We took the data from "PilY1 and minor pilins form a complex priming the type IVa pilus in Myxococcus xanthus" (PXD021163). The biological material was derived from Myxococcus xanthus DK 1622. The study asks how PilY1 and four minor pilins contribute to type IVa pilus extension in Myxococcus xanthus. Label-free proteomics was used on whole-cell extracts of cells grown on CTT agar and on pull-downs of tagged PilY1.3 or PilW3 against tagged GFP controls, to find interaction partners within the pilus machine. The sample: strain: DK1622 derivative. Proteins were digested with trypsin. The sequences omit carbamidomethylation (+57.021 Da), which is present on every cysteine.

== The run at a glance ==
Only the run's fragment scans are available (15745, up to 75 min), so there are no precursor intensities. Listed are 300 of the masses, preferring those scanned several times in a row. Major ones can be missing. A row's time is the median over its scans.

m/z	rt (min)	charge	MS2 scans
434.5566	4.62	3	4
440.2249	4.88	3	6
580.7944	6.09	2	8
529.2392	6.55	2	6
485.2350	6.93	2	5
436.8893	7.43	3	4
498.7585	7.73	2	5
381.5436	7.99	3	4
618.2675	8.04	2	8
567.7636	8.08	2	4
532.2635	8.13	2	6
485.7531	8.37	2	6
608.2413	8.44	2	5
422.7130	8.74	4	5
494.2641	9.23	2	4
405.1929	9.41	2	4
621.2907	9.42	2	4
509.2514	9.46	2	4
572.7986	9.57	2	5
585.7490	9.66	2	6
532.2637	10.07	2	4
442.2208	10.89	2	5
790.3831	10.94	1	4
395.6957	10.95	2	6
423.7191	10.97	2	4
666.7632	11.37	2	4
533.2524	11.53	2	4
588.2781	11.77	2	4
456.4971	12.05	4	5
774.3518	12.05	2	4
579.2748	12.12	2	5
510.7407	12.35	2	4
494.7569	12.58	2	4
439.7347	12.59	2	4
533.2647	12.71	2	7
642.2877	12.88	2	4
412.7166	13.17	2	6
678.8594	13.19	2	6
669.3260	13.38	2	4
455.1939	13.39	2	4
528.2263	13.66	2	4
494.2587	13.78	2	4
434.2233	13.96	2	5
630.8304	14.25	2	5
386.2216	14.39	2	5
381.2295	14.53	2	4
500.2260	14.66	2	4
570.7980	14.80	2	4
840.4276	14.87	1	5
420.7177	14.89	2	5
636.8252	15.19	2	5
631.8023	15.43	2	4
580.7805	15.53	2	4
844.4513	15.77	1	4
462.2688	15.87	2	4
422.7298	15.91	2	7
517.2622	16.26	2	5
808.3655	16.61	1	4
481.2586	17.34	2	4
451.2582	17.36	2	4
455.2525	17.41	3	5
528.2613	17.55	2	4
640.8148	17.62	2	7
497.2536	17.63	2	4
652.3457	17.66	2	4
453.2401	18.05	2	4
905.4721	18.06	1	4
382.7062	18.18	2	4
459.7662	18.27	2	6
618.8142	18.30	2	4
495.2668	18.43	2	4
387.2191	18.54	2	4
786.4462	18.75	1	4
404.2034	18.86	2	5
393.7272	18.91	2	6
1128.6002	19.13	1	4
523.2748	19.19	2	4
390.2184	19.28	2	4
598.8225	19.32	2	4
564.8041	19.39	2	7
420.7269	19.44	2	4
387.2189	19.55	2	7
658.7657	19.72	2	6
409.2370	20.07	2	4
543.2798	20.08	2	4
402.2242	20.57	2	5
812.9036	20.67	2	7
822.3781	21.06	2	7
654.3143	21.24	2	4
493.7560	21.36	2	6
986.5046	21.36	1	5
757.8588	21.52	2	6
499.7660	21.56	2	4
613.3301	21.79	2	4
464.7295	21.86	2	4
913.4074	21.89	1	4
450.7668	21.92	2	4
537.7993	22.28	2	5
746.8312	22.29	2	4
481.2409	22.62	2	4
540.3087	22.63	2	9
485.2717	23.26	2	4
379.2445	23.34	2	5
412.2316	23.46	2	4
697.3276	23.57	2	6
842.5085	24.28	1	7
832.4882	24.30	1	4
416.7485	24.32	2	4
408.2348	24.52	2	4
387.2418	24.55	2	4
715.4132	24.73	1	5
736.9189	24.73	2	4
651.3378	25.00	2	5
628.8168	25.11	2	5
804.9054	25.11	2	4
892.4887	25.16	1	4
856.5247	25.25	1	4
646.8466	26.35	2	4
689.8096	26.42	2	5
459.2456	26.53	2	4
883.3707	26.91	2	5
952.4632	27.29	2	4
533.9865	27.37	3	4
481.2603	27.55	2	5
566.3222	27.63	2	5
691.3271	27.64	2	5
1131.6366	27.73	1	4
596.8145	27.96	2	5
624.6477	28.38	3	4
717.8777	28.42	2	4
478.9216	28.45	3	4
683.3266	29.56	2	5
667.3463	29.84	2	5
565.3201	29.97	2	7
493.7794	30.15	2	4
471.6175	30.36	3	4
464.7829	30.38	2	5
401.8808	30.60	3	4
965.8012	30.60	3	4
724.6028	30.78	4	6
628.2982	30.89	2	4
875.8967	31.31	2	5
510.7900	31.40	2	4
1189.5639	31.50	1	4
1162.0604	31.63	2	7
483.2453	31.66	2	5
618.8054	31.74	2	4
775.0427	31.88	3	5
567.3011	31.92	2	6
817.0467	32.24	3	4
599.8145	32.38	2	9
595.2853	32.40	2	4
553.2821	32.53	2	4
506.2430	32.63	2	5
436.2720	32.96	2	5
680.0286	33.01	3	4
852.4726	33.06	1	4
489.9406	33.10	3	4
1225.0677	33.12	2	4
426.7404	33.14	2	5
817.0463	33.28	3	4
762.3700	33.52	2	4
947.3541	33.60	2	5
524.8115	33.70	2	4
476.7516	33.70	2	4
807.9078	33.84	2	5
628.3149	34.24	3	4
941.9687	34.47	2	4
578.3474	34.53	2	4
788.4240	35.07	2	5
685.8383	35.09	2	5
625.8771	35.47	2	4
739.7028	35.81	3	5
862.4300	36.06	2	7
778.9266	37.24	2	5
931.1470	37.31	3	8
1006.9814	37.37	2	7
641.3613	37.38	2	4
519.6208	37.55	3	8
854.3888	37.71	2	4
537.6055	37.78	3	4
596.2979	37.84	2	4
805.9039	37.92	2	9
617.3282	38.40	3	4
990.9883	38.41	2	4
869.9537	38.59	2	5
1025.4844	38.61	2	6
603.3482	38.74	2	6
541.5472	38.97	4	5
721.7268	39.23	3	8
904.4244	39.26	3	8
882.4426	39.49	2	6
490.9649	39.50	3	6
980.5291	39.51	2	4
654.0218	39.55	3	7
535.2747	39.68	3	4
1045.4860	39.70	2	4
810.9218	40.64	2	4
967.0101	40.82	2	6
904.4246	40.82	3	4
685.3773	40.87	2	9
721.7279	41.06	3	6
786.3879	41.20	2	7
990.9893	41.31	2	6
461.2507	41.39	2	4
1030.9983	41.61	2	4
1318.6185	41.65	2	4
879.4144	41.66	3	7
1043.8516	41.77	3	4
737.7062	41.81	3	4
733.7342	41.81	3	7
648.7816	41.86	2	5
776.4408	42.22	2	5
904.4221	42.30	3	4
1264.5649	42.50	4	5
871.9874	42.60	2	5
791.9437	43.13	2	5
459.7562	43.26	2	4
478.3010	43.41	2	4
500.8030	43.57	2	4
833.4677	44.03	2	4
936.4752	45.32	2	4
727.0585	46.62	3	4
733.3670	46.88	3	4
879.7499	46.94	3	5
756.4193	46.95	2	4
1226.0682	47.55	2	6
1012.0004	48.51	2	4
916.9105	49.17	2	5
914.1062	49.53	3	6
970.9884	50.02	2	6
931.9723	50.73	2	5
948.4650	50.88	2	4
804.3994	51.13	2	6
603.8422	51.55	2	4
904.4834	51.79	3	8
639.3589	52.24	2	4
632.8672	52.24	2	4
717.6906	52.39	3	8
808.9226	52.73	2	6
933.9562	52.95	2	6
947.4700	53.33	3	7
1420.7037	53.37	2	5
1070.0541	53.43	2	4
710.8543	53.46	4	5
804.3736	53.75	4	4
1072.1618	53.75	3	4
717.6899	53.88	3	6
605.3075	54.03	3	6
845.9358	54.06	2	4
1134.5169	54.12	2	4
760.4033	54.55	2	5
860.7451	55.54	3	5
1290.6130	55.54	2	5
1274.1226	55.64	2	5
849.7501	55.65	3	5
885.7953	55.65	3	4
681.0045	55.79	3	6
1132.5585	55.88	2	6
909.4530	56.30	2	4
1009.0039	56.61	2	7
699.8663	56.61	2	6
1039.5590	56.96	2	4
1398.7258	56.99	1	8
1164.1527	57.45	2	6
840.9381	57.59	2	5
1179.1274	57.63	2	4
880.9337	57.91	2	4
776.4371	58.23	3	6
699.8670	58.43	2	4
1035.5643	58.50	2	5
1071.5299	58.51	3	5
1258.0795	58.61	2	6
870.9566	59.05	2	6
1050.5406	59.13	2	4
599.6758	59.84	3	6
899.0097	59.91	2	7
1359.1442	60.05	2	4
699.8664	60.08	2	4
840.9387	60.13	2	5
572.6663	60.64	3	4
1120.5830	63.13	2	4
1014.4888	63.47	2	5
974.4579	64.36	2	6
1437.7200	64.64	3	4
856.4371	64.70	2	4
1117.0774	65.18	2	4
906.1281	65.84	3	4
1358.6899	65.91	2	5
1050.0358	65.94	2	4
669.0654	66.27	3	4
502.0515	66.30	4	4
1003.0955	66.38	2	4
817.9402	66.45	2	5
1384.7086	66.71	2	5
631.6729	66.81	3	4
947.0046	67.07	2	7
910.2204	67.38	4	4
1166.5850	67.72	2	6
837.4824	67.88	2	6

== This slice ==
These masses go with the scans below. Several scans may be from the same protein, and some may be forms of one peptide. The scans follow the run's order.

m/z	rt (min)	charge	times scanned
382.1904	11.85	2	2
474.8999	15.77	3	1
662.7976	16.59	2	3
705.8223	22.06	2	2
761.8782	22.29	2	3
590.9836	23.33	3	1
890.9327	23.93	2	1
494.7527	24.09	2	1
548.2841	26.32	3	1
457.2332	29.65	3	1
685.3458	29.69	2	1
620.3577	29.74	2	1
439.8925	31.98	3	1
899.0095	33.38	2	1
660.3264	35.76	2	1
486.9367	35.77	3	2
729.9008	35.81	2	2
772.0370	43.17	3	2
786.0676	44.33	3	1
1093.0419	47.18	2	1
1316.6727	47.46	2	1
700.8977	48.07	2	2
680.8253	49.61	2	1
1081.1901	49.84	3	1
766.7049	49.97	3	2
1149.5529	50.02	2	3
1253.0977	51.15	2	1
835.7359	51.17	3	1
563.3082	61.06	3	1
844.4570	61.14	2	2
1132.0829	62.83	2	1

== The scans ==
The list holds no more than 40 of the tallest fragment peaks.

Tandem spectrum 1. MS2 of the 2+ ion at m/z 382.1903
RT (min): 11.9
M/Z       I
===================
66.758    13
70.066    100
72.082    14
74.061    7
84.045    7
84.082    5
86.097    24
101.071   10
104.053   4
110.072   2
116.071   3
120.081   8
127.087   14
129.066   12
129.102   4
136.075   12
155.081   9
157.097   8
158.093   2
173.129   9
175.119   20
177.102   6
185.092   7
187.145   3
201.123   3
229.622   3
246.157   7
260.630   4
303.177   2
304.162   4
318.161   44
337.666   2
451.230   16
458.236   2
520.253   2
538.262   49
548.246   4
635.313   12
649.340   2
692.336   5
Interpreted peaks:
m/z 70.066: imm P
m/z 84.045: imm E-H2O
m/z 101.071: a2
m/z 120.081: imm F
m/z 127.087: int GP-CO
m/z 129.066: b2
m/z 155.081: int GP
m/z 157.097: int PS-CO
m/z 158.093: y1-NH3
m/z 175.119: y1
m/z 185.092: int PS
m/z 260.630: y4-H2O++
m/z 304.162: y2
m/z 318.161: y5++
m/z 337.666: y6-H2O++
m/z 451.230: y3
m/z 520.253: y4-H2O
m/z 538.262: y4
m/z 635.313: y5
m/z 692.336: y6
Ranking:
1. AGPSFER: 99%
From: Lipoprotein (MXAN_5587, Q1D0U7)

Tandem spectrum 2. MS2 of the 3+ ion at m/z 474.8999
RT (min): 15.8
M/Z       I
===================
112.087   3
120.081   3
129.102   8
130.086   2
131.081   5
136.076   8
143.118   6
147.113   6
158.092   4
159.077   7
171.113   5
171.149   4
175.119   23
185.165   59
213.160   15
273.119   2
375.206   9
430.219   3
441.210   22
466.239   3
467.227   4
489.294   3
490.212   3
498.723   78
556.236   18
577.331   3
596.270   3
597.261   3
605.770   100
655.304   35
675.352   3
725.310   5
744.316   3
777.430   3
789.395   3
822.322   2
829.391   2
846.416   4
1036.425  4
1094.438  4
Interpreted peaks:
m/z 112.087: imm R-NH3
m/z 136.076: imm Y
m/z 158.092: y1-NH3
m/z 175.119: y1
m/z 185.165: a2
m/z 213.160: b2
m/z 441.210: y6++
m/z 467.227: y3
m/z 490.212: y7-NH3++
m/z 498.723: y7++
m/z 556.236: y8++
m/z 596.270: y4
m/z 597.261: y9-NH3++
m/z 605.770: y9++
m/z 655.304: y10++
m/z 725.310: y5
m/z 1094.438: y8-NH3
Ranking:
1. LVVDDREEYER: 99%
From: Ribonuclease, Rne/Rng family (MXAN_5640, Q1D0P4)

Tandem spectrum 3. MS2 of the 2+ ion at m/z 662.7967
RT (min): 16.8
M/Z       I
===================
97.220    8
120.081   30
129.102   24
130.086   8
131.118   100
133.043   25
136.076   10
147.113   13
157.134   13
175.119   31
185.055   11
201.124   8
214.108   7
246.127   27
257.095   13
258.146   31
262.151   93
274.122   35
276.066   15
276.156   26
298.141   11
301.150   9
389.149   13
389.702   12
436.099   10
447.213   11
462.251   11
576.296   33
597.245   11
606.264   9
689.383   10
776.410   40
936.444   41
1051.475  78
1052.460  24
Interpreted peaks:
m/z 129.102: y1-H2O
m/z 130.086: y1-NH3
m/z 133.043: imm C(cam)
m/z 147.113: y1
m/z 201.124: int SI
m/z 246.127: a2
m/z 258.146: y2-H2O
m/z 274.122: b2
m/z 276.066: int CD
m/z 276.156: y2
m/z 301.150: int NSV
m/z 389.149: b3
m/z 462.251: y4
m/z 576.296: y5
m/z 597.245: y10-H2O++
m/z 606.264: y10++
m/z 689.383: y6
m/z 776.410: y7
m/z 936.444: y8
m/z 1051.475: y9
Ranking:
1. LCDCSINSVEK: 99%
From: Lipoprotein (MXAN_1050, Q1DDG2)

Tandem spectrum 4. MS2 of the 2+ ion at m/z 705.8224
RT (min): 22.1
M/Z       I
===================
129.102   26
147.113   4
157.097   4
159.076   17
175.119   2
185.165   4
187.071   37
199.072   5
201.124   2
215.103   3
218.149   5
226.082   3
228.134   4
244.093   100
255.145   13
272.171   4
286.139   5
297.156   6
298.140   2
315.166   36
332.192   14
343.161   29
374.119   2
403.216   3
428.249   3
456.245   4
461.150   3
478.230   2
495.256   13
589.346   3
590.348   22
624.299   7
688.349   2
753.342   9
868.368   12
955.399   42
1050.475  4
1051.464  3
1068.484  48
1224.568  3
Interpreted peaks:
m/z 129.102: y1-H2O
m/z 147.113: y1
m/z 157.097: int GV
m/z 159.076: a2
m/z 187.071: b2
m/z 201.124: y2-NH3
m/z 218.149: y2
m/z 226.082: b3-H2O
m/z 228.134: int AGV
m/z 244.093: b3
m/z 315.166: y3-NH3
m/z 332.192: y3
m/z 343.161: b4
m/z 374.119: int DEE
m/z 428.249: a5
m/z 456.245: b5
m/z 461.150: int SDEE
m/z 478.230: y4-NH3
m/z 495.256: y4
m/z 624.299: y5
m/z 753.342: y6
m/z 868.368: y7
m/z 955.399: y8
m/z 1050.475: y9-H2O
m/z 1051.464: y9-NH3
m/z 1068.484: y9
m/z 1224.568: y11
Ranking:
1. DAGVLSDEEYNAK: 99%
From: Antifreeze protein (MXAN_5582, Q1D0V2)

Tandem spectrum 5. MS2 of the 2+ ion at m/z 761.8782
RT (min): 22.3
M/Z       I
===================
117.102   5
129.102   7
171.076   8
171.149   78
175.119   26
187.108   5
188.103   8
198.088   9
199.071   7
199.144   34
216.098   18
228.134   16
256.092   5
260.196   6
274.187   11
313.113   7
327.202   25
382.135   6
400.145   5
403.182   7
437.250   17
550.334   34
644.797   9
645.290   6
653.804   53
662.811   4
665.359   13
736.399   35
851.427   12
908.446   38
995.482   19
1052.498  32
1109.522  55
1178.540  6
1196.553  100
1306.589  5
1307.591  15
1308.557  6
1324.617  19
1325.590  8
Interpreted peaks:
m/z 171.149: a2
m/z 175.119: y1
m/z 188.103: int QS-CO
m/z 198.088: int QS-H2O
m/z 199.144: b2
m/z 216.098: int QS
m/z 228.134: int VQ
m/z 274.187: y2
m/z 327.202: b3
m/z 437.250: y3
m/z 550.334: y4
m/z 653.804: y13-H2O++
m/z 662.811: y13++
m/z 665.359: y5
m/z 736.399: y6
m/z 851.427: y7
m/z 908.446: y8
m/z 995.482: y9
m/z 1052.498: y10
m/z 1109.522: y11
m/z 1178.540: y12-H2O
m/z 1196.553: y12
m/z 1307.591: y13-NH3
m/z 1324.617: y13
Ranking:
1. VVQSGGSGDADLYVR: 99%
From: Peptidase, S1A (Chymotrypsin) subfamily (MXAN_1650, Q1DBS1)

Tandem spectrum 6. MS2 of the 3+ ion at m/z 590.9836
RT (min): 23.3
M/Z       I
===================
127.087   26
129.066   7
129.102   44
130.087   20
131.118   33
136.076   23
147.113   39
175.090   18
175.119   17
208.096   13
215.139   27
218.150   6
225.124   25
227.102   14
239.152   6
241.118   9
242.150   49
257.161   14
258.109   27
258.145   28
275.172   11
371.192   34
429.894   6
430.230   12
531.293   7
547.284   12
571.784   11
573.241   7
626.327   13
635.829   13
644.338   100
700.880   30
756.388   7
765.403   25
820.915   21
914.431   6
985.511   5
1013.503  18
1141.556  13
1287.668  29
Interpreted peaks:
m/z 129.102: y1-H2O
m/z 130.087: y1-NH3
m/z 136.076: imm Y
m/z 147.113: y1
m/z 225.124: b2-NH3
m/z 227.102: int PE
m/z 242.150: b2
m/z 257.161: y2-H2O
m/z 258.109: int QE
m/z 258.145: y2-NH3
m/z 275.172: y2
m/z 371.192: b3
m/z 531.293: y9++
m/z 635.829: y11-NH3++
m/z 644.338: y11++
m/z 700.880: y12++
m/z 765.403: y13++
m/z 820.915: y14-NH3++
m/z 1287.668: y11
Ranking:
1. IQELPEAERPAYVQK: 90%
From: Carboxyl transferase domain protein (MXAN_3759, Q1D5Y2)

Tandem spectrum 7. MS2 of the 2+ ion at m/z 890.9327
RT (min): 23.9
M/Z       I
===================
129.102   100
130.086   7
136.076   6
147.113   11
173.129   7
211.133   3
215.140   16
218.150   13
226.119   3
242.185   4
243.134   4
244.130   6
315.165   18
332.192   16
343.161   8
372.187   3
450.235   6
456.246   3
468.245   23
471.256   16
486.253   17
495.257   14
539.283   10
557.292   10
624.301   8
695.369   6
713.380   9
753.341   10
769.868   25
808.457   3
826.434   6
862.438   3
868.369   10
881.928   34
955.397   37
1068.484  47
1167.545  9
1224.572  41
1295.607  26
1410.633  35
Relative to scan 4, the neutral mass is about 370.22 Da heavier. Recurring here: that scan's y3, y4, y5, y6, y7, y8, y9 and y11. Shifted by that mass: scan 4's b2 to 557.292 (b5 here), b4 to 713.380 (b7 here).
Interpreted peaks:
m/z 129.102: y1-H2O
m/z 130.086: y1-NH3
m/z 136.076: imm Y
m/z 147.113: y1
m/z 215.140: a2
m/z 218.150: y2
m/z 242.185: int LK
m/z 243.134: b2
m/z 244.130: int KD
m/z 315.165: y3-NH3
m/z 332.192: y3
m/z 343.161: int DAGV
m/z 372.187: int KDAG
m/z 468.245: b4-H2O
m/z 486.253: b4
m/z 495.257: y4
m/z 539.283: b5-H2O
m/z 557.292: b5
m/z 624.301: y5
m/z 695.369: b7-H2O
m/z 713.380: b7
m/z 753.341: y6
m/z 769.868: y14++
m/z 808.457: b8-H2O
m/z 868.369: y7
m/z 881.928: precursor-H2O++
m/z 955.397: y8
m/z 1068.484: y9
m/z 1167.545: y10
m/z 1224.572: y11
m/z 1295.607: y12
m/z 1410.633: y13
Ranking:
1. ELKDAGVLSDEEYNAK: 99%
From: Antifreeze protein (MXAN_5582, Q1D0V2)

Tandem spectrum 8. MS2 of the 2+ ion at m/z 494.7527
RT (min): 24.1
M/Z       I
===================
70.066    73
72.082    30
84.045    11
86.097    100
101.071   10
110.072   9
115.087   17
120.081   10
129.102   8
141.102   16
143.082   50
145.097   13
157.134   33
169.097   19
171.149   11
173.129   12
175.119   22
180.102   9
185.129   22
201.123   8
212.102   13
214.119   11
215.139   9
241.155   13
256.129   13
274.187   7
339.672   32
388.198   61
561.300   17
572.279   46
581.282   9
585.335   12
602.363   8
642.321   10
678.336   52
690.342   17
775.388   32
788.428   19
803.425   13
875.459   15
Interpreted peaks:
m/z 70.066: imm P
m/z 115.087: a2
m/z 141.102: int AP-CO
m/z 143.082: b2
m/z 169.097: int AP
m/z 175.119: y1
m/z 214.119: b3
m/z 339.672: y5++
m/z 388.198: y6++
m/z 581.282: y4
m/z 678.336: y5
m/z 775.388: y6
Ranking:
1. AAAPPGWYR: 99%
From: Lipoprotein (MXAN_5587, Q1D0U7)

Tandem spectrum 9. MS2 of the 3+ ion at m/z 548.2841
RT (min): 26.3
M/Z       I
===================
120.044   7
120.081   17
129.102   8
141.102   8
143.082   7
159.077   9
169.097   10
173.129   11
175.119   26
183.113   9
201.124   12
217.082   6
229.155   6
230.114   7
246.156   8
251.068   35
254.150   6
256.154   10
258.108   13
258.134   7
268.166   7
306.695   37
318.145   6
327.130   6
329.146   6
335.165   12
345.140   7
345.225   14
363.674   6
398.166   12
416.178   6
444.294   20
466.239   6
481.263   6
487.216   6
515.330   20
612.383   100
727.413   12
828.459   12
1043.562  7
Interpreted peaks:
m/z 141.102: int PA-CO
m/z 143.082: int AA
m/z 159.077: int SA
m/z 169.097: int PA
m/z 173.129: a2
m/z 175.119: y1
m/z 183.113: b2-H2O
m/z 201.124: b2
m/z 217.082: int TD
m/z 230.114: int SAA
m/z 246.156: y2
m/z 254.150: b3-H2O
m/z 258.108: int AAD
m/z 268.166: int PAV
m/z 306.695: y6++
m/z 329.146: int AADA
m/z 345.140: int SAAD
m/z 345.225: y3
m/z 444.294: y4
m/z 515.330: y5
m/z 612.383: y6
m/z 727.413: y7
m/z 828.459: y8
Ranking:
1. ISAADAASGATDPAVVAR: 99%
From: Peptidase, S1A (Chymotrypsin) subfamily (MXAN_1650, Q1DBS1)

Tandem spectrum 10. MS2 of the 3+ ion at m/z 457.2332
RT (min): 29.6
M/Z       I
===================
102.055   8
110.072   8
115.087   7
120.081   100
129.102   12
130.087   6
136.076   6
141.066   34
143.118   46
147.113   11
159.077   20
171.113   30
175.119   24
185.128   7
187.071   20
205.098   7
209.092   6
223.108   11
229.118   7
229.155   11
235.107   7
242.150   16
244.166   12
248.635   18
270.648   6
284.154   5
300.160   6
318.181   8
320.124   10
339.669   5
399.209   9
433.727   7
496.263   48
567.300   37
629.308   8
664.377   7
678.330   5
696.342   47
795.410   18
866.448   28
Interpreted peaks:
m/z 102.055: imm E
m/z 110.072: imm H
m/z 120.081: imm F
m/z 143.118: int GI-CO
m/z 159.077: a2
m/z 171.113: int GI
m/z 175.119: y1
m/z 185.128: int IA
m/z 187.071: b2
m/z 205.098: int FG
m/z 229.118: int VE
m/z 242.150: int GIA
m/z 248.635: y4++
m/z 284.154: y5++
m/z 318.181: int FGI
m/z 320.124: int DFG
m/z 339.669: y6-H2O++
m/z 399.209: y3
m/z 433.727: y8++
m/z 496.263: y4
m/z 567.300: y5
m/z 678.330: y6-H2O
m/z 696.342: y6
m/z 795.410: y7
m/z 866.448: y8
Ranking:
1. ADFGIAVEAPSHR: 99%
From: Lipoprotein (MXAN_5587, Q1D0U7)

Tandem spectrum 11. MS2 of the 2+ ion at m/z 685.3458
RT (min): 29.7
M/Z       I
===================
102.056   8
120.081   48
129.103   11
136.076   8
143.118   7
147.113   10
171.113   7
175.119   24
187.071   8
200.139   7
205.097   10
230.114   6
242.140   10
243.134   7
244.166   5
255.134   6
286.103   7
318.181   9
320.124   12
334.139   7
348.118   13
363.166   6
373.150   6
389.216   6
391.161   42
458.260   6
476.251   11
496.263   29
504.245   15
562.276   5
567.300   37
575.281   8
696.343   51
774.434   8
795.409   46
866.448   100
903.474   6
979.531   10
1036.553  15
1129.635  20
Same neutral mass as scan 10, at another charge and at about the same time. The peaks in common include scan 10's b2, y1, y4, y5, y6, y7 and y8.
Interpreted peaks:
m/z 102.056: imm E
m/z 120.081: imm F
m/z 143.118: int GI-CO
m/z 171.113: int GI
m/z 175.119: y1
m/z 187.071: b2
m/z 205.097: int FG
m/z 318.181: int FGI
m/z 320.124: int DFG
m/z 334.139: b3
m/z 363.166: a4
m/z 373.150: b4-H2O
m/z 389.216: int FGIA
m/z 391.161: b4
m/z 476.251: a5
m/z 496.263: y4
m/z 504.245: b5
m/z 567.300: y5
m/z 575.281: b6
m/z 696.343: y6
m/z 795.409: y7
m/z 866.448: y8
m/z 979.531: y9
m/z 1036.553: y10
Ranking:
1. ADFGIAVEAPSHR: 99%
From: Lipoprotein (MXAN_5587, Q1D0U7)

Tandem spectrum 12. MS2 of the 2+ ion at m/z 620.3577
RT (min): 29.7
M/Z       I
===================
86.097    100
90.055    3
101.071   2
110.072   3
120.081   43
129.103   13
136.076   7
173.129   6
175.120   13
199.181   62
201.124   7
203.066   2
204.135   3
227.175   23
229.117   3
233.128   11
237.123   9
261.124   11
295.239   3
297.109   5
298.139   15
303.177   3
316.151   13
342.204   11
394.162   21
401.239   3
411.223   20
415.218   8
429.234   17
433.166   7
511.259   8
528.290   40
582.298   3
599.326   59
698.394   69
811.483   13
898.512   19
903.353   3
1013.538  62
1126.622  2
Interpreted peaks:
m/z 86.097: imm L/I
m/z 101.071: imm Q
m/z 173.129: int SL-CO
m/z 175.120: y1
m/z 199.181: a2
m/z 201.124: int SL
m/z 203.066: int DS
m/z 227.175: b2
m/z 229.117: int ID
m/z 298.139: int IDS-H2O
m/z 303.177: y2
m/z 316.151: int IDS
m/z 342.204: b3
m/z 401.239: a4
m/z 411.223: b4-H2O
m/z 415.218: int DSLV
m/z 429.234: b4
m/z 511.259: y4-NH3
m/z 528.290: y4
m/z 582.298: y5-NH3
m/z 599.326: y5
m/z 698.394: y6
m/z 811.483: y7
m/z 898.512: y8
m/z 1013.538: y9
m/z 1126.622: y10
Ranking:
1. IIDSLVAPQQR: 99%
From: Lipoprotein (MXAN_4021, Q1D573)

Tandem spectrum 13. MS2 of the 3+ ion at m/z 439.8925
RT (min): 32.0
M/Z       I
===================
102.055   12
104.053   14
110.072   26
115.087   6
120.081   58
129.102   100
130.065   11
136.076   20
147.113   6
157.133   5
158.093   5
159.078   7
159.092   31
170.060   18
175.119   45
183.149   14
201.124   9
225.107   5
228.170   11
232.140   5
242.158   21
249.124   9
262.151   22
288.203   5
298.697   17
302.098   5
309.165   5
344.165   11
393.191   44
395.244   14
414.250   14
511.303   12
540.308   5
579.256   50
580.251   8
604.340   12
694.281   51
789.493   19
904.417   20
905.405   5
Interpreted peaks:
m/z 102.055: imm E
m/z 104.053: imm M
m/z 158.093: y1-NH3
m/z 159.092: imm W
m/z 175.119: y1
m/z 228.170: b2
m/z 262.151: y2
m/z 302.098: int DGE
m/z 393.191: y3
m/z 414.250: b3
m/z 511.303: b4
m/z 579.256: y5
m/z 694.281: y6
m/z 904.417: y8
Ranking:
1. VKWPIDGEMSR: 98%
From: Lipoprotein (MXAN_5525, Q1D105)

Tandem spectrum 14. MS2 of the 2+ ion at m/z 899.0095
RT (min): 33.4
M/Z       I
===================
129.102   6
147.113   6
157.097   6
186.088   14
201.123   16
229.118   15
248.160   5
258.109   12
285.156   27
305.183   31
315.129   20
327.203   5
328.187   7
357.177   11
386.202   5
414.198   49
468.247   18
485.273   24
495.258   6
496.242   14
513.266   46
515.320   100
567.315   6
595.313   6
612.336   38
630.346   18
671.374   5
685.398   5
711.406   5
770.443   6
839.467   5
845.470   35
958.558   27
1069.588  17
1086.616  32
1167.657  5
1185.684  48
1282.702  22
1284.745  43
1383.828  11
Interpreted peaks:
m/z 129.102: a2
m/z 147.113: y1
m/z 157.097: b2
m/z 186.088: int GQ
m/z 201.123: int IS
m/z 229.118: int EV
m/z 248.160: y2
m/z 258.109: int QE
m/z 285.156: b3
m/z 305.183: y3
m/z 315.129: int GQE
m/z 327.203: int VVQ
m/z 328.187: int EVV
m/z 357.177: int QEV
m/z 386.202: a4
m/z 414.198: b4
m/z 485.273: a5
m/z 495.258: b5-H2O
m/z 496.242: b5-NH3
m/z 513.266: b5
m/z 515.320: y5
m/z 595.313: b6-NH3
m/z 612.336: b6
m/z 630.346: y6
m/z 711.406: b7
m/z 839.467: b8
m/z 845.470: y8
m/z 958.558: y9
m/z 1069.588: y10-NH3
m/z 1086.616: y10
m/z 1185.684: y11
m/z 1282.702: b12
m/z 1284.745: y12
m/z 1383.828: y13
Ranking:
1. VGQEVVVQISKDPIGTK: 99%
From: Ribonuclease, Rne/Rng family (MXAN_5640, Q1D0P4)

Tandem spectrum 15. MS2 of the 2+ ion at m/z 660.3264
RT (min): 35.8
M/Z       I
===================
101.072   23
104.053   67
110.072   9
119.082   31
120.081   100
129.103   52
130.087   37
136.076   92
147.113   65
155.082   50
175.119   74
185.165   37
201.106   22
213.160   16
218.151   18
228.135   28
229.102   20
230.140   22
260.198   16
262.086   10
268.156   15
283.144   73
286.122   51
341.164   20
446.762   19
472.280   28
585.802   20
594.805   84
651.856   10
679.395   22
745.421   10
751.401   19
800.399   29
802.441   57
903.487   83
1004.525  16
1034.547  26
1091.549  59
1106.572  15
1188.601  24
Interpreted peaks:
m/z 101.072: imm Q
m/z 104.053: imm M
m/z 155.082: int PG
m/z 175.119: y1
m/z 201.106: a2
m/z 229.102: b2
m/z 286.122: b3
m/z 585.802: y11-H2O++
m/z 594.805: y11++
m/z 745.421: y6
m/z 802.441: y7
m/z 903.487: y8
m/z 1091.549: y10
m/z 1188.601: y11
Ranking:
1. MPGMTGSELLQR: 99%
From: Response regulator (MXAN_5505, Q1D125)

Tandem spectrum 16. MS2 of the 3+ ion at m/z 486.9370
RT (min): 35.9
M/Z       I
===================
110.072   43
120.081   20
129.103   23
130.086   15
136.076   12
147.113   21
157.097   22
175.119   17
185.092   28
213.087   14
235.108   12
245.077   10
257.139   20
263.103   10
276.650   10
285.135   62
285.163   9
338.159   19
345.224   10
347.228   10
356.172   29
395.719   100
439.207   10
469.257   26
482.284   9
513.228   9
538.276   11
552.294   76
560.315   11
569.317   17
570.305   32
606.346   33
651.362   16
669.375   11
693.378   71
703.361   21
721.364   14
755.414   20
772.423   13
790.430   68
Interpreted peaks:
m/z 110.072: imm H
m/z 120.081: imm F
m/z 129.103: y1-H2O
m/z 130.086: y1-NH3
m/z 147.113: y1
m/z 157.097: int PS-CO
m/z 185.092: int PS
m/z 257.139: a2
m/z 276.650: b5-H2O++
m/z 285.135: b2
m/z 338.159: b3-H2O
m/z 347.228: y3
m/z 356.172: b3
m/z 395.719: y8++
m/z 469.257: b4
m/z 552.294: b5-H2O
m/z 570.305: b5
m/z 606.346: y6
m/z 651.362: b6-H2O
m/z 669.375: b6
m/z 693.378: y7
m/z 772.423: y8-H2O
m/z 790.430: y8
Ranking:
1. HFAITVPSGTTSLK: 99%
From: Peptidase, S1A (Chymotrypsin) subfamily (MXAN_1650, Q1DBS1)

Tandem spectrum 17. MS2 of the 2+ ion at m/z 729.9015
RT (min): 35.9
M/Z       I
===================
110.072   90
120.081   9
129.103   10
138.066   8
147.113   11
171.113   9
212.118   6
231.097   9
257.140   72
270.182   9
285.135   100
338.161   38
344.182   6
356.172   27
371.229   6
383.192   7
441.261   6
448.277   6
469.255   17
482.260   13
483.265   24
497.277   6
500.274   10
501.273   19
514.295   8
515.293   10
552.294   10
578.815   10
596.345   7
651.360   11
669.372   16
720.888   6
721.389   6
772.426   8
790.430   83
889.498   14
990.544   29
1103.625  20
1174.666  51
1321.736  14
The same neutral mass as scan 16, at another charge and at about the same time. Recurring here: that scan's b2, b3, b4, b6, y1 and y8.
Interpreted peaks:
m/z 110.072: imm H
m/z 120.081: imm F
m/z 129.103: y1-H2O
m/z 147.113: y1
m/z 257.140: a2
m/z 285.135: b2
m/z 338.161: b3-H2O
m/z 356.172: b3
m/z 441.261: a4
m/z 448.277: y4
m/z 469.255: b4
m/z 552.294: b5-H2O
m/z 651.360: b6-H2O
m/z 669.372: b6
m/z 720.888: precursor-H2O++
m/z 721.389: precursor-NH3++
m/z 772.426: y8-H2O
m/z 790.430: y8
m/z 889.498: y9
m/z 990.544: y10
m/z 1103.625: y11
m/z 1174.666: y12
m/z 1321.736: y13
Ranking:
1. HFAITVPSGTTSLK: 99%
From: Peptidase, S1A (Chymotrypsin) subfamily (MXAN_1650, Q1DBS1)

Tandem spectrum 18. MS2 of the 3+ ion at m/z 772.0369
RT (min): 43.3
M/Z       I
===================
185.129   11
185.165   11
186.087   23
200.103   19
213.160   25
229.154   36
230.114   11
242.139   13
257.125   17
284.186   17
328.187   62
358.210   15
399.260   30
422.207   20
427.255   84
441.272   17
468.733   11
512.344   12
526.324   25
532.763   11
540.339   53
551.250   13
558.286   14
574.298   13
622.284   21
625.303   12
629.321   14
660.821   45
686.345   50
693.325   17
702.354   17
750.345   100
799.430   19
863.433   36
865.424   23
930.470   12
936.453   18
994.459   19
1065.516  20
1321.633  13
Interpreted peaks:
m/z 185.129: b2
m/z 186.087: int AGG
m/z 200.103: int GAA
m/z 257.125: int AQG
m/z 358.210: y4-CH4SO
m/z 422.207: y4
m/z 551.250: y5
m/z 558.286: y6-CH4SO
m/z 574.298: b6
m/z 622.284: y6
m/z 686.345: y8-CH4SO
m/z 693.325: y7
m/z 702.354: b7
m/z 750.345: y8
m/z 799.430: y9-CH4SO
m/z 863.433: y9
m/z 865.424: b8
m/z 930.470: y10-CH4SO
m/z 936.453: b9
m/z 994.459: y10
m/z 1065.516: y11
Ranking:
1. LAGGFQQYAQGQAMLGAAEGM[+15.9949]AK: 99%
From: Antifreeze protein (MXAN_5582, Q1D0V2)

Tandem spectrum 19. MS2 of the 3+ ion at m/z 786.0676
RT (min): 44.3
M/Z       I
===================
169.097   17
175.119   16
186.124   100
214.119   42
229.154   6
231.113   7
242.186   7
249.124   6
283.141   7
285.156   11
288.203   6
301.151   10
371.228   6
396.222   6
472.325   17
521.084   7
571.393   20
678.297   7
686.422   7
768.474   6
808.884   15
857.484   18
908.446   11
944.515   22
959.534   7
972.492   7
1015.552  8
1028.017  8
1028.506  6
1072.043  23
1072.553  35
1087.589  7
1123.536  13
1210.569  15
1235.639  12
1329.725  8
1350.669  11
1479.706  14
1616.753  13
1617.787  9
Interpreted peaks:
m/z 175.119: y1
m/z 186.124: a2
m/z 214.119: b2
m/z 283.141: int AQT-H2O
m/z 285.156: b3
m/z 288.203: y2
m/z 301.151: int AQT
m/z 472.325: y4
m/z 571.393: y5
m/z 686.422: y6
m/z 808.884: y15++
m/z 857.484: y8
m/z 944.515: y9
m/z 972.492: y18++
m/z 1015.552: y10
m/z 1028.017: y19-NH3++
m/z 1072.043: y20++
m/z 1072.553: y20++ isotope
m/z 1235.639: y12
m/z 1350.669: y13
m/z 1479.706: y14
m/z 1616.753: y15
Ranking:
1. NVAQTIIHEDYGASGNDVALLR: 99%
From: Peptidase, S1A (Chymotrypsin) subfamily (MXAN_1650, Q1DBS1)

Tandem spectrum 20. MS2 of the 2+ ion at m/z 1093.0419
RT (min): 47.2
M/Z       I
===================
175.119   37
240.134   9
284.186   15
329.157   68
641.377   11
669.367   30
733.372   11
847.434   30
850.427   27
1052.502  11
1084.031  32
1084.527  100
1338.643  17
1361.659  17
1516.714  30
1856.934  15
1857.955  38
Interpreted peaks:
m/z 175.119: y1
m/z 329.157: b3
m/z 641.377: a7
m/z 669.367: b7
m/z 847.434: y8
m/z 1084.031: precursor-H2O++
m/z 1084.527: precursor-NH3++
m/z 1338.643: b12
m/z 1516.714: y13
m/z 1856.934: y17
Ranking:
1. RGDIAGVPEQWEWSASAGLR: 60%
2. something else: 40%
From: Lipoprotein (MXAN_5587, Q1D0U7), if the peptide is right

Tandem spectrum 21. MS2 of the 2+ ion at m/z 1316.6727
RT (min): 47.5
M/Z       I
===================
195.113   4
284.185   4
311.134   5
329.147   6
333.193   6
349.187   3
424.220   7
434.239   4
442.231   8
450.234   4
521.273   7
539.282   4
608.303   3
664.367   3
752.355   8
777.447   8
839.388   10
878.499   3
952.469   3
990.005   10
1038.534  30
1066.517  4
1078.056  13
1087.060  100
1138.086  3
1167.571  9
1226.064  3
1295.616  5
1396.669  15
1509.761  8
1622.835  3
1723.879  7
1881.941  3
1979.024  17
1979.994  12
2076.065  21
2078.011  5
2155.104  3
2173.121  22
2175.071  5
Interpreted peaks:
m/z 195.113: int PP
m/z 333.193: y2
m/z 349.187: int PPPG
m/z 434.239: y3
m/z 442.231: b5-H2O
m/z 450.234: int PPPGT
m/z 521.273: y4
m/z 539.282: b6-H2O
m/z 608.303: y5
m/z 752.355: y7
m/z 839.388: y8
m/z 952.469: y9
m/z 990.005: y19++
m/z 1038.534: y20++
m/z 1066.517: y10
m/z 1078.056: y21-H2O++
m/z 1087.060: y21++
m/z 1167.571: y11
m/z 1295.616: y12
m/z 1396.669: y13
m/z 1509.761: y14
m/z 1622.835: y15
m/z 1723.879: y16
m/z 1881.941: y18
m/z 1979.024: y19
m/z 2076.065: y20
m/z 2155.104: y21-H2O
m/z 2173.121: y21
Ranking:
1. LSGTTPPPGTTLLTQTNLSGSSSTWK: 99%
From: Peptidase, S1A (Chymotrypsin) subfamily (MXAN_1650, Q1DBS1)

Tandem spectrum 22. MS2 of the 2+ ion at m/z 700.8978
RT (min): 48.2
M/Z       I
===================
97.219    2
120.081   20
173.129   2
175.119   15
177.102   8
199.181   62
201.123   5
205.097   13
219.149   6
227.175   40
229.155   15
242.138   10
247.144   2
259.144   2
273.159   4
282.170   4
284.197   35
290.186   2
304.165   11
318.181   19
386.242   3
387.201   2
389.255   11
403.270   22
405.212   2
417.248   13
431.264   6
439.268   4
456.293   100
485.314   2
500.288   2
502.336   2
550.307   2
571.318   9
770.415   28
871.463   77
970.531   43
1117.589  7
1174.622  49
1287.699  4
Interpreted peaks:
m/z 120.081: imm F
m/z 173.129: int VT-CO
m/z 175.119: y1
m/z 177.102: int GF-CO
m/z 199.181: a2
m/z 201.123: int VT
m/z 205.097: int GF
m/z 219.149: int FV-CO
m/z 227.175: b2
m/z 247.144: int FV
m/z 284.197: b3
m/z 304.165: int GFV
m/z 318.181: int LGF
m/z 403.270: a4
m/z 405.212: int GFVT
m/z 417.248: int LGFV
m/z 431.264: b4
m/z 439.268: y4-NH3
m/z 456.293: y4
m/z 571.318: y5
m/z 770.415: y7
m/z 871.463: y8
m/z 970.531: y9
m/z 1117.589: y10
m/z 1174.622: y11
m/z 1287.699: y12
Ranking:
1. ILGFVTAQDPALR: 99%
From: Ribonuclease, Rne/Rng family (MXAN_5640, Q1D0P4)

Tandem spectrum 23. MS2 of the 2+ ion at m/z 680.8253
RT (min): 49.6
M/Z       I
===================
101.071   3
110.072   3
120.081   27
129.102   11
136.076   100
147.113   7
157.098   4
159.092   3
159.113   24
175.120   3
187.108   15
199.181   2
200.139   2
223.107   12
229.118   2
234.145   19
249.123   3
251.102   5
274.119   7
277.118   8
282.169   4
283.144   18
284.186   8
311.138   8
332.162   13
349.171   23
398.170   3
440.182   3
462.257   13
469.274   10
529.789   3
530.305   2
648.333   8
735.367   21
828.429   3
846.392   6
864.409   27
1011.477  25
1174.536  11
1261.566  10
Interpreted peaks:
m/z 120.081: imm F
m/z 129.102: y1-H2O
m/z 136.076: imm Y
m/z 147.113: y1
m/z 159.092: imm W
m/z 159.113: a2
m/z 187.108: b2
m/z 223.107: int SY-CO
m/z 229.118: int ID
m/z 234.145: y2
m/z 249.123: int FE-CO
m/z 251.102: int SY
m/z 274.119: int SW
m/z 277.118: int FE
m/z 283.144: int YF-CO
m/z 311.138: int YF
m/z 332.162: b3-H2O
m/z 349.171: y3
m/z 398.170: int SYF
m/z 440.182: int YFE
m/z 462.257: y4
m/z 648.333: y5
m/z 735.367: y6
m/z 846.392: y7-H2O
m/z 864.409: y7
m/z 1011.477: y8
m/z 1174.536: y9
m/z 1261.566: y10
Ranking:
1. VSYFESWIDSK: 99%
From: Peptidase, S1A (Chymotrypsin) subfamily (MXAN_1650, Q1DBS1)

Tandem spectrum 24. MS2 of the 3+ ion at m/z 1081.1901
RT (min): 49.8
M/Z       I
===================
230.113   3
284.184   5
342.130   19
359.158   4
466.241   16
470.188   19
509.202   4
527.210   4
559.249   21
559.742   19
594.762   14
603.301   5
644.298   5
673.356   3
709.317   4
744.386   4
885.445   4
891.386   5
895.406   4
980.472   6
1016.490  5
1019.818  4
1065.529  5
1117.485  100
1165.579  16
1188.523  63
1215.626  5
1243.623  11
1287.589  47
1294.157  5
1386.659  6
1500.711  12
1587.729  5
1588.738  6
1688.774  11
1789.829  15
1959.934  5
Interpreted peaks:
m/z 230.113: int QT
m/z 342.130: int PDE
m/z 359.158: int EQT
m/z 466.241: y4
m/z 470.188: int PDEQ
m/z 509.202: b6-H2O
m/z 527.210: b6
m/z 559.249: y9++
m/z 594.762: y10++
m/z 603.301: y5
m/z 644.298: y11++
m/z 891.386: y7
m/z 980.472: y18++
m/z 1065.529: y20++
m/z 1117.485: y9
m/z 1165.579: y22++
m/z 1188.523: y10
m/z 1243.623: y24++
m/z 1287.589: y11
m/z 1294.157: y25++
m/z 1386.659: y12
m/z 1500.711: y13
m/z 1587.729: y14
m/z 1588.738: y14 isotope
m/z 1688.774: y15
m/z 1789.829: y16
m/z 1959.934: y18
Ranking:
1. GGAPDEQTGVSLVAGLTTSNVVAPECQHGFSR: 99%
From: Lipoprotein (MXAN_3355, Q1D721)

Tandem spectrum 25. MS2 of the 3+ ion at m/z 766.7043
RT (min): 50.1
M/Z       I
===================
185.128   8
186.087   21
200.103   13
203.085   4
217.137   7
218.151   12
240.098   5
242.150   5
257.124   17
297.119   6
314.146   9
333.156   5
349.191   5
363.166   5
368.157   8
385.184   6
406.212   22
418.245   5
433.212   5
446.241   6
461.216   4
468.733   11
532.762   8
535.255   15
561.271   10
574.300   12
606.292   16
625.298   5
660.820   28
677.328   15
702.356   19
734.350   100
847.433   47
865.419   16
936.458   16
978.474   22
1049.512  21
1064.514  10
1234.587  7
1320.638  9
Relative to scan 18, the neutral mass is about 16.00 Da lighter. The peaks in common include that scan's b2, b6, b7, b8 and b9. Moved by the same mass: that scan's y4 to 406.212, y5 to 535.255, y6 to 606.292, y7 to 677.328, y8 to 734.350.
Interpreted peaks:
m/z 185.128: b2
m/z 186.087: int QG
m/z 200.103: int AQ
m/z 203.085: int AM
m/z 218.151: y2
m/z 242.150: b3
m/z 257.124: int QQ
m/z 314.146: int QGQ
m/z 333.156: int GFQ
m/z 349.191: y3
m/z 363.166: int QYA
m/z 385.184: int AQGQ
m/z 406.212: y4
m/z 418.245: a5
m/z 446.241: b5
m/z 461.216: int GFQQ
m/z 535.255: y5
m/z 574.300: b6
m/z 606.292: y6
m/z 677.328: y7
m/z 702.356: b7
m/z 734.350: y8
m/z 847.433: y9
m/z 865.419: b8
m/z 936.458: b9
m/z 978.474: y10
m/z 1049.512: y11
m/z 1064.514: b10
m/z 1234.587: y13
m/z 1320.638: b13
Ranking:
1. LAGGFQQYAQGQAMLGAAEGMAK: 99%
From: Antifreeze protein (MXAN_5582, Q1D0V2)

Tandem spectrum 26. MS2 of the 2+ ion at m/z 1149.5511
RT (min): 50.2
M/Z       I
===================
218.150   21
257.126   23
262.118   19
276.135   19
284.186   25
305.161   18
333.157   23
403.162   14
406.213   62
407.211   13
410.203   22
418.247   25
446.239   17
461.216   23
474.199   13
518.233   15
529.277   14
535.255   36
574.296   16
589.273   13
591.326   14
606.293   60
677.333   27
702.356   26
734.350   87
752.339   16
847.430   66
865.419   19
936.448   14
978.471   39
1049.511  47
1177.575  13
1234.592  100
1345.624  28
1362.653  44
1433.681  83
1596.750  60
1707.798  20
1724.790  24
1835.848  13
The same neutral mass as scan 25, in a different charge state and at about the same time. Shared peaks include scan 25's y5, y6, y7, y8, y9, y10, y11 and y13.
Interpreted peaks:
m/z 218.150: y2
m/z 257.126: int QQ
m/z 262.118: int GGF
m/z 276.135: int FQ
m/z 333.157: int GFQ
m/z 406.213: y4
m/z 418.247: a5
m/z 446.239: b5
m/z 461.216: int GFQQ
m/z 518.233: y5-NH3
m/z 535.255: y5
m/z 574.296: b6
m/z 589.273: y6-NH3
m/z 606.293: y6
m/z 677.333: y7
m/z 702.356: b7
m/z 734.350: y8
m/z 847.430: y9
m/z 865.419: b8
m/z 936.448: b9
m/z 978.471: y10
m/z 1049.511: y11
m/z 1177.575: y12
m/z 1234.592: y13
m/z 1345.624: y14-NH3
m/z 1362.653: y14
m/z 1433.681: y15
m/z 1596.750: y16
m/z 1707.798: y17-NH3
m/z 1724.790: y17
m/z 1835.848: y18-NH3
Ranking:
1. LAGGFQQYAQGQAMLGAAEGMAK: 99%
From: Antifreeze protein (MXAN_5582, Q1D0V2)

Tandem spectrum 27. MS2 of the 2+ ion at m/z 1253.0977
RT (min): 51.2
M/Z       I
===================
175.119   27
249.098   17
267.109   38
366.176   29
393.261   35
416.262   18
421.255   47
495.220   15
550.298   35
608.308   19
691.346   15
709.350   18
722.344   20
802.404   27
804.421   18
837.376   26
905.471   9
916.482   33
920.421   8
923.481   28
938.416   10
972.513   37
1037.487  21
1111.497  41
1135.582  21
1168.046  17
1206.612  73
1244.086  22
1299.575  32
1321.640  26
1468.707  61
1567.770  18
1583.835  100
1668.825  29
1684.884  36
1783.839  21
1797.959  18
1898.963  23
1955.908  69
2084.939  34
Interpreted peaks:
m/z 175.119: y1
m/z 393.261: a4
m/z 416.262: y3
m/z 421.255: b4
m/z 550.298: b5
m/z 722.344: b7
m/z 802.404: y6
m/z 837.376: b8
m/z 920.421: b9-H2O
m/z 938.416: b9
m/z 972.513: y8
m/z 1037.487: b10
m/z 1111.497: y19++
m/z 1135.582: y9
m/z 1168.046: y20++
m/z 1206.612: y10
m/z 1244.086: precursor-H2O++
m/z 1299.575: b12
m/z 1321.640: y11
m/z 1468.707: y12
m/z 1567.770: y13
m/z 1668.825: y14
m/z 1783.839: y15
m/z 1955.908: y17
m/z 2084.939: y18
Ranking:
1. VALHEGDDTVFDAYGIEQELQR: 99%
From: Ribonuclease, Rne/Rng family (MXAN_5640, Q1D0P4)
Apparently also in the isolation window: EHVELTLTPVGSLVDGSAGTPVTAR/2 at m/z 1253.66, with b2 267.109, b3 366.176, b4 495.220, b5 608.308, b6 709.350, y10 916.482, b8 923.481, y17 1583.835, y18 1684.884, y19 1797.959

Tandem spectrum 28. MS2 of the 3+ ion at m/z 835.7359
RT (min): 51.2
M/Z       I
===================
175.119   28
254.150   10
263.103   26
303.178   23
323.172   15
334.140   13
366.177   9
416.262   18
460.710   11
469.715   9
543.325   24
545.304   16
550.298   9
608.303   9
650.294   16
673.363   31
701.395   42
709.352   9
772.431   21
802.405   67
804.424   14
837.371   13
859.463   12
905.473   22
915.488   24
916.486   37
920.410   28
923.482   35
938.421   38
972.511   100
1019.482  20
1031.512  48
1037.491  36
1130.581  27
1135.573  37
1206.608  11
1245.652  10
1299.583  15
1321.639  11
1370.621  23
Same neutral mass as scan 27, at another charge and at about the same time. Recurring here: that scan's b12, y1, y3, y6, y8, y9, y10 and y11.
Interpreted peaks:
m/z 175.119: y1
m/z 263.103: int FD
m/z 303.178: y2
m/z 334.140: int FDA
m/z 416.262: y3
m/z 460.710: b9-H2O++
m/z 469.715: b9++
m/z 545.304: y4
m/z 550.298: b5
m/z 650.294: b12++
m/z 673.363: y5
m/z 802.405: y6
m/z 837.371: b8
m/z 915.488: y7
m/z 920.410: b9-H2O
m/z 938.421: b9
m/z 972.511: y8
m/z 1019.482: b10-H2O
m/z 1037.491: b10
m/z 1135.573: y9
m/z 1206.608: y10
m/z 1299.583: b12
m/z 1321.639: y11
m/z 1370.621: b13
Ranking:
1. VALHEGDDTVFDAYGIEQELQR: 99%
From: Ribonuclease, Rne/Rng family (MXAN_5640, Q1D0P4)
Apparently also in the isolation window: EHVELTLTPVGSLVDGSAGTPVTAR/3 at m/z 836.11, with b3 366.177, y5 543.325, b5 608.303, y7 701.395, b6 709.352, y8 772.431, y9 859.463, y10 916.486, b8 923.482, y11 1031.512, y12 1130.581

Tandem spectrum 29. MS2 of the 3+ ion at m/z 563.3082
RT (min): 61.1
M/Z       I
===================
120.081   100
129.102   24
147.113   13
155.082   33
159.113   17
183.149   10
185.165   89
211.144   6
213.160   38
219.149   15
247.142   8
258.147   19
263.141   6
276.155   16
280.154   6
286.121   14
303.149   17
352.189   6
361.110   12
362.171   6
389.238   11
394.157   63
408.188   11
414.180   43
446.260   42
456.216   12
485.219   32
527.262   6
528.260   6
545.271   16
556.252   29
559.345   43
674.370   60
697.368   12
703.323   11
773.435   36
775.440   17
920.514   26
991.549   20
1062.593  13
Interpreted peaks:
m/z 120.081: imm F
m/z 129.102: y1-H2O
m/z 147.113: y1
m/z 155.082: int PG
m/z 183.149: int LP-CO
m/z 185.165: a2
m/z 211.144: int LP
m/z 213.160: b2
m/z 219.149: int FV-CO
m/z 247.142: int FV
m/z 258.147: y2-H2O
m/z 276.155: y2
m/z 286.121: int PGM
m/z 362.171: int FVD
m/z 389.238: y3
m/z 414.180: int PGMQ
m/z 446.260: y4
m/z 485.219: int PGMQA
m/z 556.252: int PGMQAA
m/z 559.345: y5
m/z 674.370: y6
m/z 697.368: b7
m/z 773.435: y7
m/z 920.514: y8
m/z 991.549: y9
m/z 1062.593: y10
Ranking:
1. VLPGMQAAFVDIGLEK: 99%
From: Ribonuclease, Rne/Rng family (MXAN_5640, Q1D0P4)

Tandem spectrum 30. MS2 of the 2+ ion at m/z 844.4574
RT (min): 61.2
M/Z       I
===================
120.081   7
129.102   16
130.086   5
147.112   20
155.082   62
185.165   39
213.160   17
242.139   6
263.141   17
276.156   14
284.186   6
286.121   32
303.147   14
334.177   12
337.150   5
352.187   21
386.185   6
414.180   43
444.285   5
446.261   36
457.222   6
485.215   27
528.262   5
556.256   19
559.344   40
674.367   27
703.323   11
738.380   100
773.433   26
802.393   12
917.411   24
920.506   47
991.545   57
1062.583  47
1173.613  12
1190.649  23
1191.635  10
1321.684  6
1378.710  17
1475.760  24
Same neutral mass as scan 29, at another charge and at about the same time. Recurring here: that scan's y2, y4, y5, y6, y7, y8, y9 and y10.
Interpreted peaks:
m/z 120.081: imm F
m/z 129.102: y1-H2O
m/z 130.086: y1-NH3
m/z 147.112: y1
m/z 155.082: int PG
m/z 185.165: a2
m/z 213.160: b2
m/z 276.156: y2
m/z 286.121: int PGM
m/z 414.180: int PGMQ
m/z 446.261: y4
m/z 485.215: int PGMQA
m/z 556.256: int PGMQAA
m/z 559.344: y5
m/z 674.367: y6
m/z 738.380: y14++
m/z 773.433: y7
m/z 920.506: y8
m/z 991.545: y9
m/z 1062.583: y10
m/z 1173.613: y11-NH3
m/z 1190.649: y11
m/z 1321.684: y12
m/z 1378.710: y13
m/z 1475.760: y14
Ranking:
1. VLPGMQAAFVDIGLEK: 99%
From: Ribonuclease, Rne/Rng family (MXAN_5640, Q1D0P4)

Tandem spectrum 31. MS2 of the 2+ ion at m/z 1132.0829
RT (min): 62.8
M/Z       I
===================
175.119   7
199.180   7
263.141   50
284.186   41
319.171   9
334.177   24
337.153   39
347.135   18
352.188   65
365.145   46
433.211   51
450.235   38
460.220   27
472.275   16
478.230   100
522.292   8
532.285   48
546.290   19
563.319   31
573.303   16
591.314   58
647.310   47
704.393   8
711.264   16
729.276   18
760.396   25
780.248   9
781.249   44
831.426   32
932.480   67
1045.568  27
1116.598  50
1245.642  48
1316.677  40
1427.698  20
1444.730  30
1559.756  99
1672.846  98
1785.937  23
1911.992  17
Interpreted peaks:
m/z 175.119: y1
m/z 319.171: y3
m/z 334.177: int GYL
m/z 337.153: a4
m/z 347.135: b4-H2O
m/z 365.145: b4
m/z 433.211: y4
m/z 450.235: a5
m/z 460.220: b5-H2O
m/z 478.230: b5
m/z 532.285: y5
m/z 563.319: a6
m/z 573.303: b6-H2O
m/z 591.314: b6
m/z 647.310: y6
m/z 704.393: b7
m/z 760.396: y7
m/z 831.426: y8
m/z 932.480: y9
m/z 1045.568: y10
m/z 1116.598: y11
m/z 1245.642: y12
m/z 1316.677: y13
m/z 1427.698: y14-NH3
m/z 1444.730: y14
m/z 1559.756: y15
m/z 1672.846: y16
m/z 1785.937: y17
Ranking:
1. SGGYLIIDQAEALTAIDVNSGR: 99%
From: Ribonuclease, Rne/Rng family (MXAN_5640, Q1D0P4)

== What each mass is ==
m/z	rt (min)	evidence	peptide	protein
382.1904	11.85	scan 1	AGPSFER	Lipoprotein (Q1D0U7)
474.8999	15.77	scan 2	LVVDDREEYER	Ribonuclease, Rne/Rng family (Q1D0P4)
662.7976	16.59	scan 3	LCDCSINSVEK	Lipoprotein (Q1DDG2)
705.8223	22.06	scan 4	DAGVLSDEEYNAK	Antifreeze protein (Q1D0V2)
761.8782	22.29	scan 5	VVQSGGSGDADLYVR	Peptidase, S1A (Chymotrypsin) subfamily (Q1DBS1)
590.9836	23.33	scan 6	IQELPEAERPAYVQK	Carboxyl transferase domain protein (Q1D5Y2)
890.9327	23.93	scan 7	ELKDAGVLSDEEYNAK	Antifreeze protein (Q1D0V2)
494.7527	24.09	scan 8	AAAPPGWYR	Lipoprotein (Q1D0U7)
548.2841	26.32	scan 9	ISAADAASGATDPAVVAR	Peptidase, S1A (Chymotrypsin) subfamily (Q1DBS1)
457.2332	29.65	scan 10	ADFGIAVEAPSHR	Lipoprotein (Q1D0U7)
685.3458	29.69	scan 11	ADFGIAVEAPSHR	Lipoprotein (Q1D0U7)
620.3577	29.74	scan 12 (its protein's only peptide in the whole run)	IIDSLVAPQQR	Lipoprotein (Q1D573) (rests on one peptide)
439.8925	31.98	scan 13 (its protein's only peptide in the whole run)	VKWPIDGEMSR	Lipoprotein (Q1D105) (rests on one peptide)
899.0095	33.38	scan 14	VGQEVVVQISKDPIGTK	Ribonuclease, Rne/Rng family (Q1D0P4)
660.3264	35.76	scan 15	MPGMTGSELLQR	Response regulator (Q1D125)
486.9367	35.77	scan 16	HFAITVPSGTTSLK	Peptidase, S1A (Chymotrypsin) subfamily (Q1DBS1)
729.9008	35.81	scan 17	HFAITVPSGTTSLK	Peptidase, S1A (Chymotrypsin) subfamily (Q1DBS1)
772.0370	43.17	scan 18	LAGGFQQYAQGQAMLGAAEGM[+15.9949]AK	Antifreeze protein (Q1D0V2)
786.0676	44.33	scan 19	NVAQTIIHEDYGASGNDVALLR	Peptidase, S1A (Chymotrypsin) subfamily (Q1DBS1)
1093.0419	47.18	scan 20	RGDIAGVPEQWEWSASAGLR (uncertain)	Lipoprotein (Q1D0U7), if the peptide is right
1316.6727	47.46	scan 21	LSGTTPPPGTTLLTQTNLSGSSSTWK	Peptidase, S1A (Chymotrypsin) subfamily (Q1DBS1)
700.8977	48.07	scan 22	ILGFVTAQDPALR	Ribonuclease, Rne/Rng family (Q1D0P4)
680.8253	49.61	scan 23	VSYFESWIDSK	Peptidase, S1A (Chymotrypsin) subfamily (Q1DBS1)
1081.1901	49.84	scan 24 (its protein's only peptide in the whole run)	GGAPDEQTGVSLVAGLTTSNVVAPECQHGFSR	Lipoprotein (Q1D721) (rests on one peptide)
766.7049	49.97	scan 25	LAGGFQQYAQGQAMLGAAEGMAK	Antifreeze protein (Q1D0V2)
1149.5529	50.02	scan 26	LAGGFQQYAQGQAMLGAAEGMAK	Antifreeze protein (Q1D0V2)
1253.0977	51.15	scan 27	VALHEGDDTVFDAYGIEQELQR	Ribonuclease, Rne/Rng family (Q1D0P4)
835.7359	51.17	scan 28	VALHEGDDTVFDAYGIEQELQR	Ribonuclease, Rne/Rng family (Q1D0P4)
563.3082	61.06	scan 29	VLPGMQAAFVDIGLEK	Ribonuclease, Rne/Rng family (Q1D0P4)
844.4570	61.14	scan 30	VLPGMQAAFVDIGLEK	Ribonuclease, Rne/Rng family (Q1D0P4)
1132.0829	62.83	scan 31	SGGYLIIDQAEALTAIDVNSGR	Ribonuclease, Rne/Rng family (Q1D0P4)

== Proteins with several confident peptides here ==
- Scans 1, 8, 10 and 11: 3 peptides of Lipoprotein (MXAN_5587, Q1D0U7). These scans cover residues 114-122, 160-172 and 276-282 of its 403 residues. Scan 20 may belong here too.
- Scans 2, 14, 22, 27, 28, 29, 30 and 31: 6 peptides of Ribonuclease, Rne/Rng family (MXAN_5640, Q1D0P4). These scans cover residues 49-64, 365-381, 497-520, 523-544 and 554-575 of its 936 residues.
- Scans 4, 7, 18, 25 and 26: 3 peptides of Antifreeze protein (MXAN_5582, Q1D0V2). These scans cover residues 243-265 and 326-341 of its 349 residues.
- Scans 5, 9, 16, 17, 19, 21 and 23: 6 peptides of Peptidase, S1A (Chymotrypsin) subfamily (MXAN_1650, Q1DBS1). These scans cover residues 109-130, 148-165 and 259-324 of its 377 residues.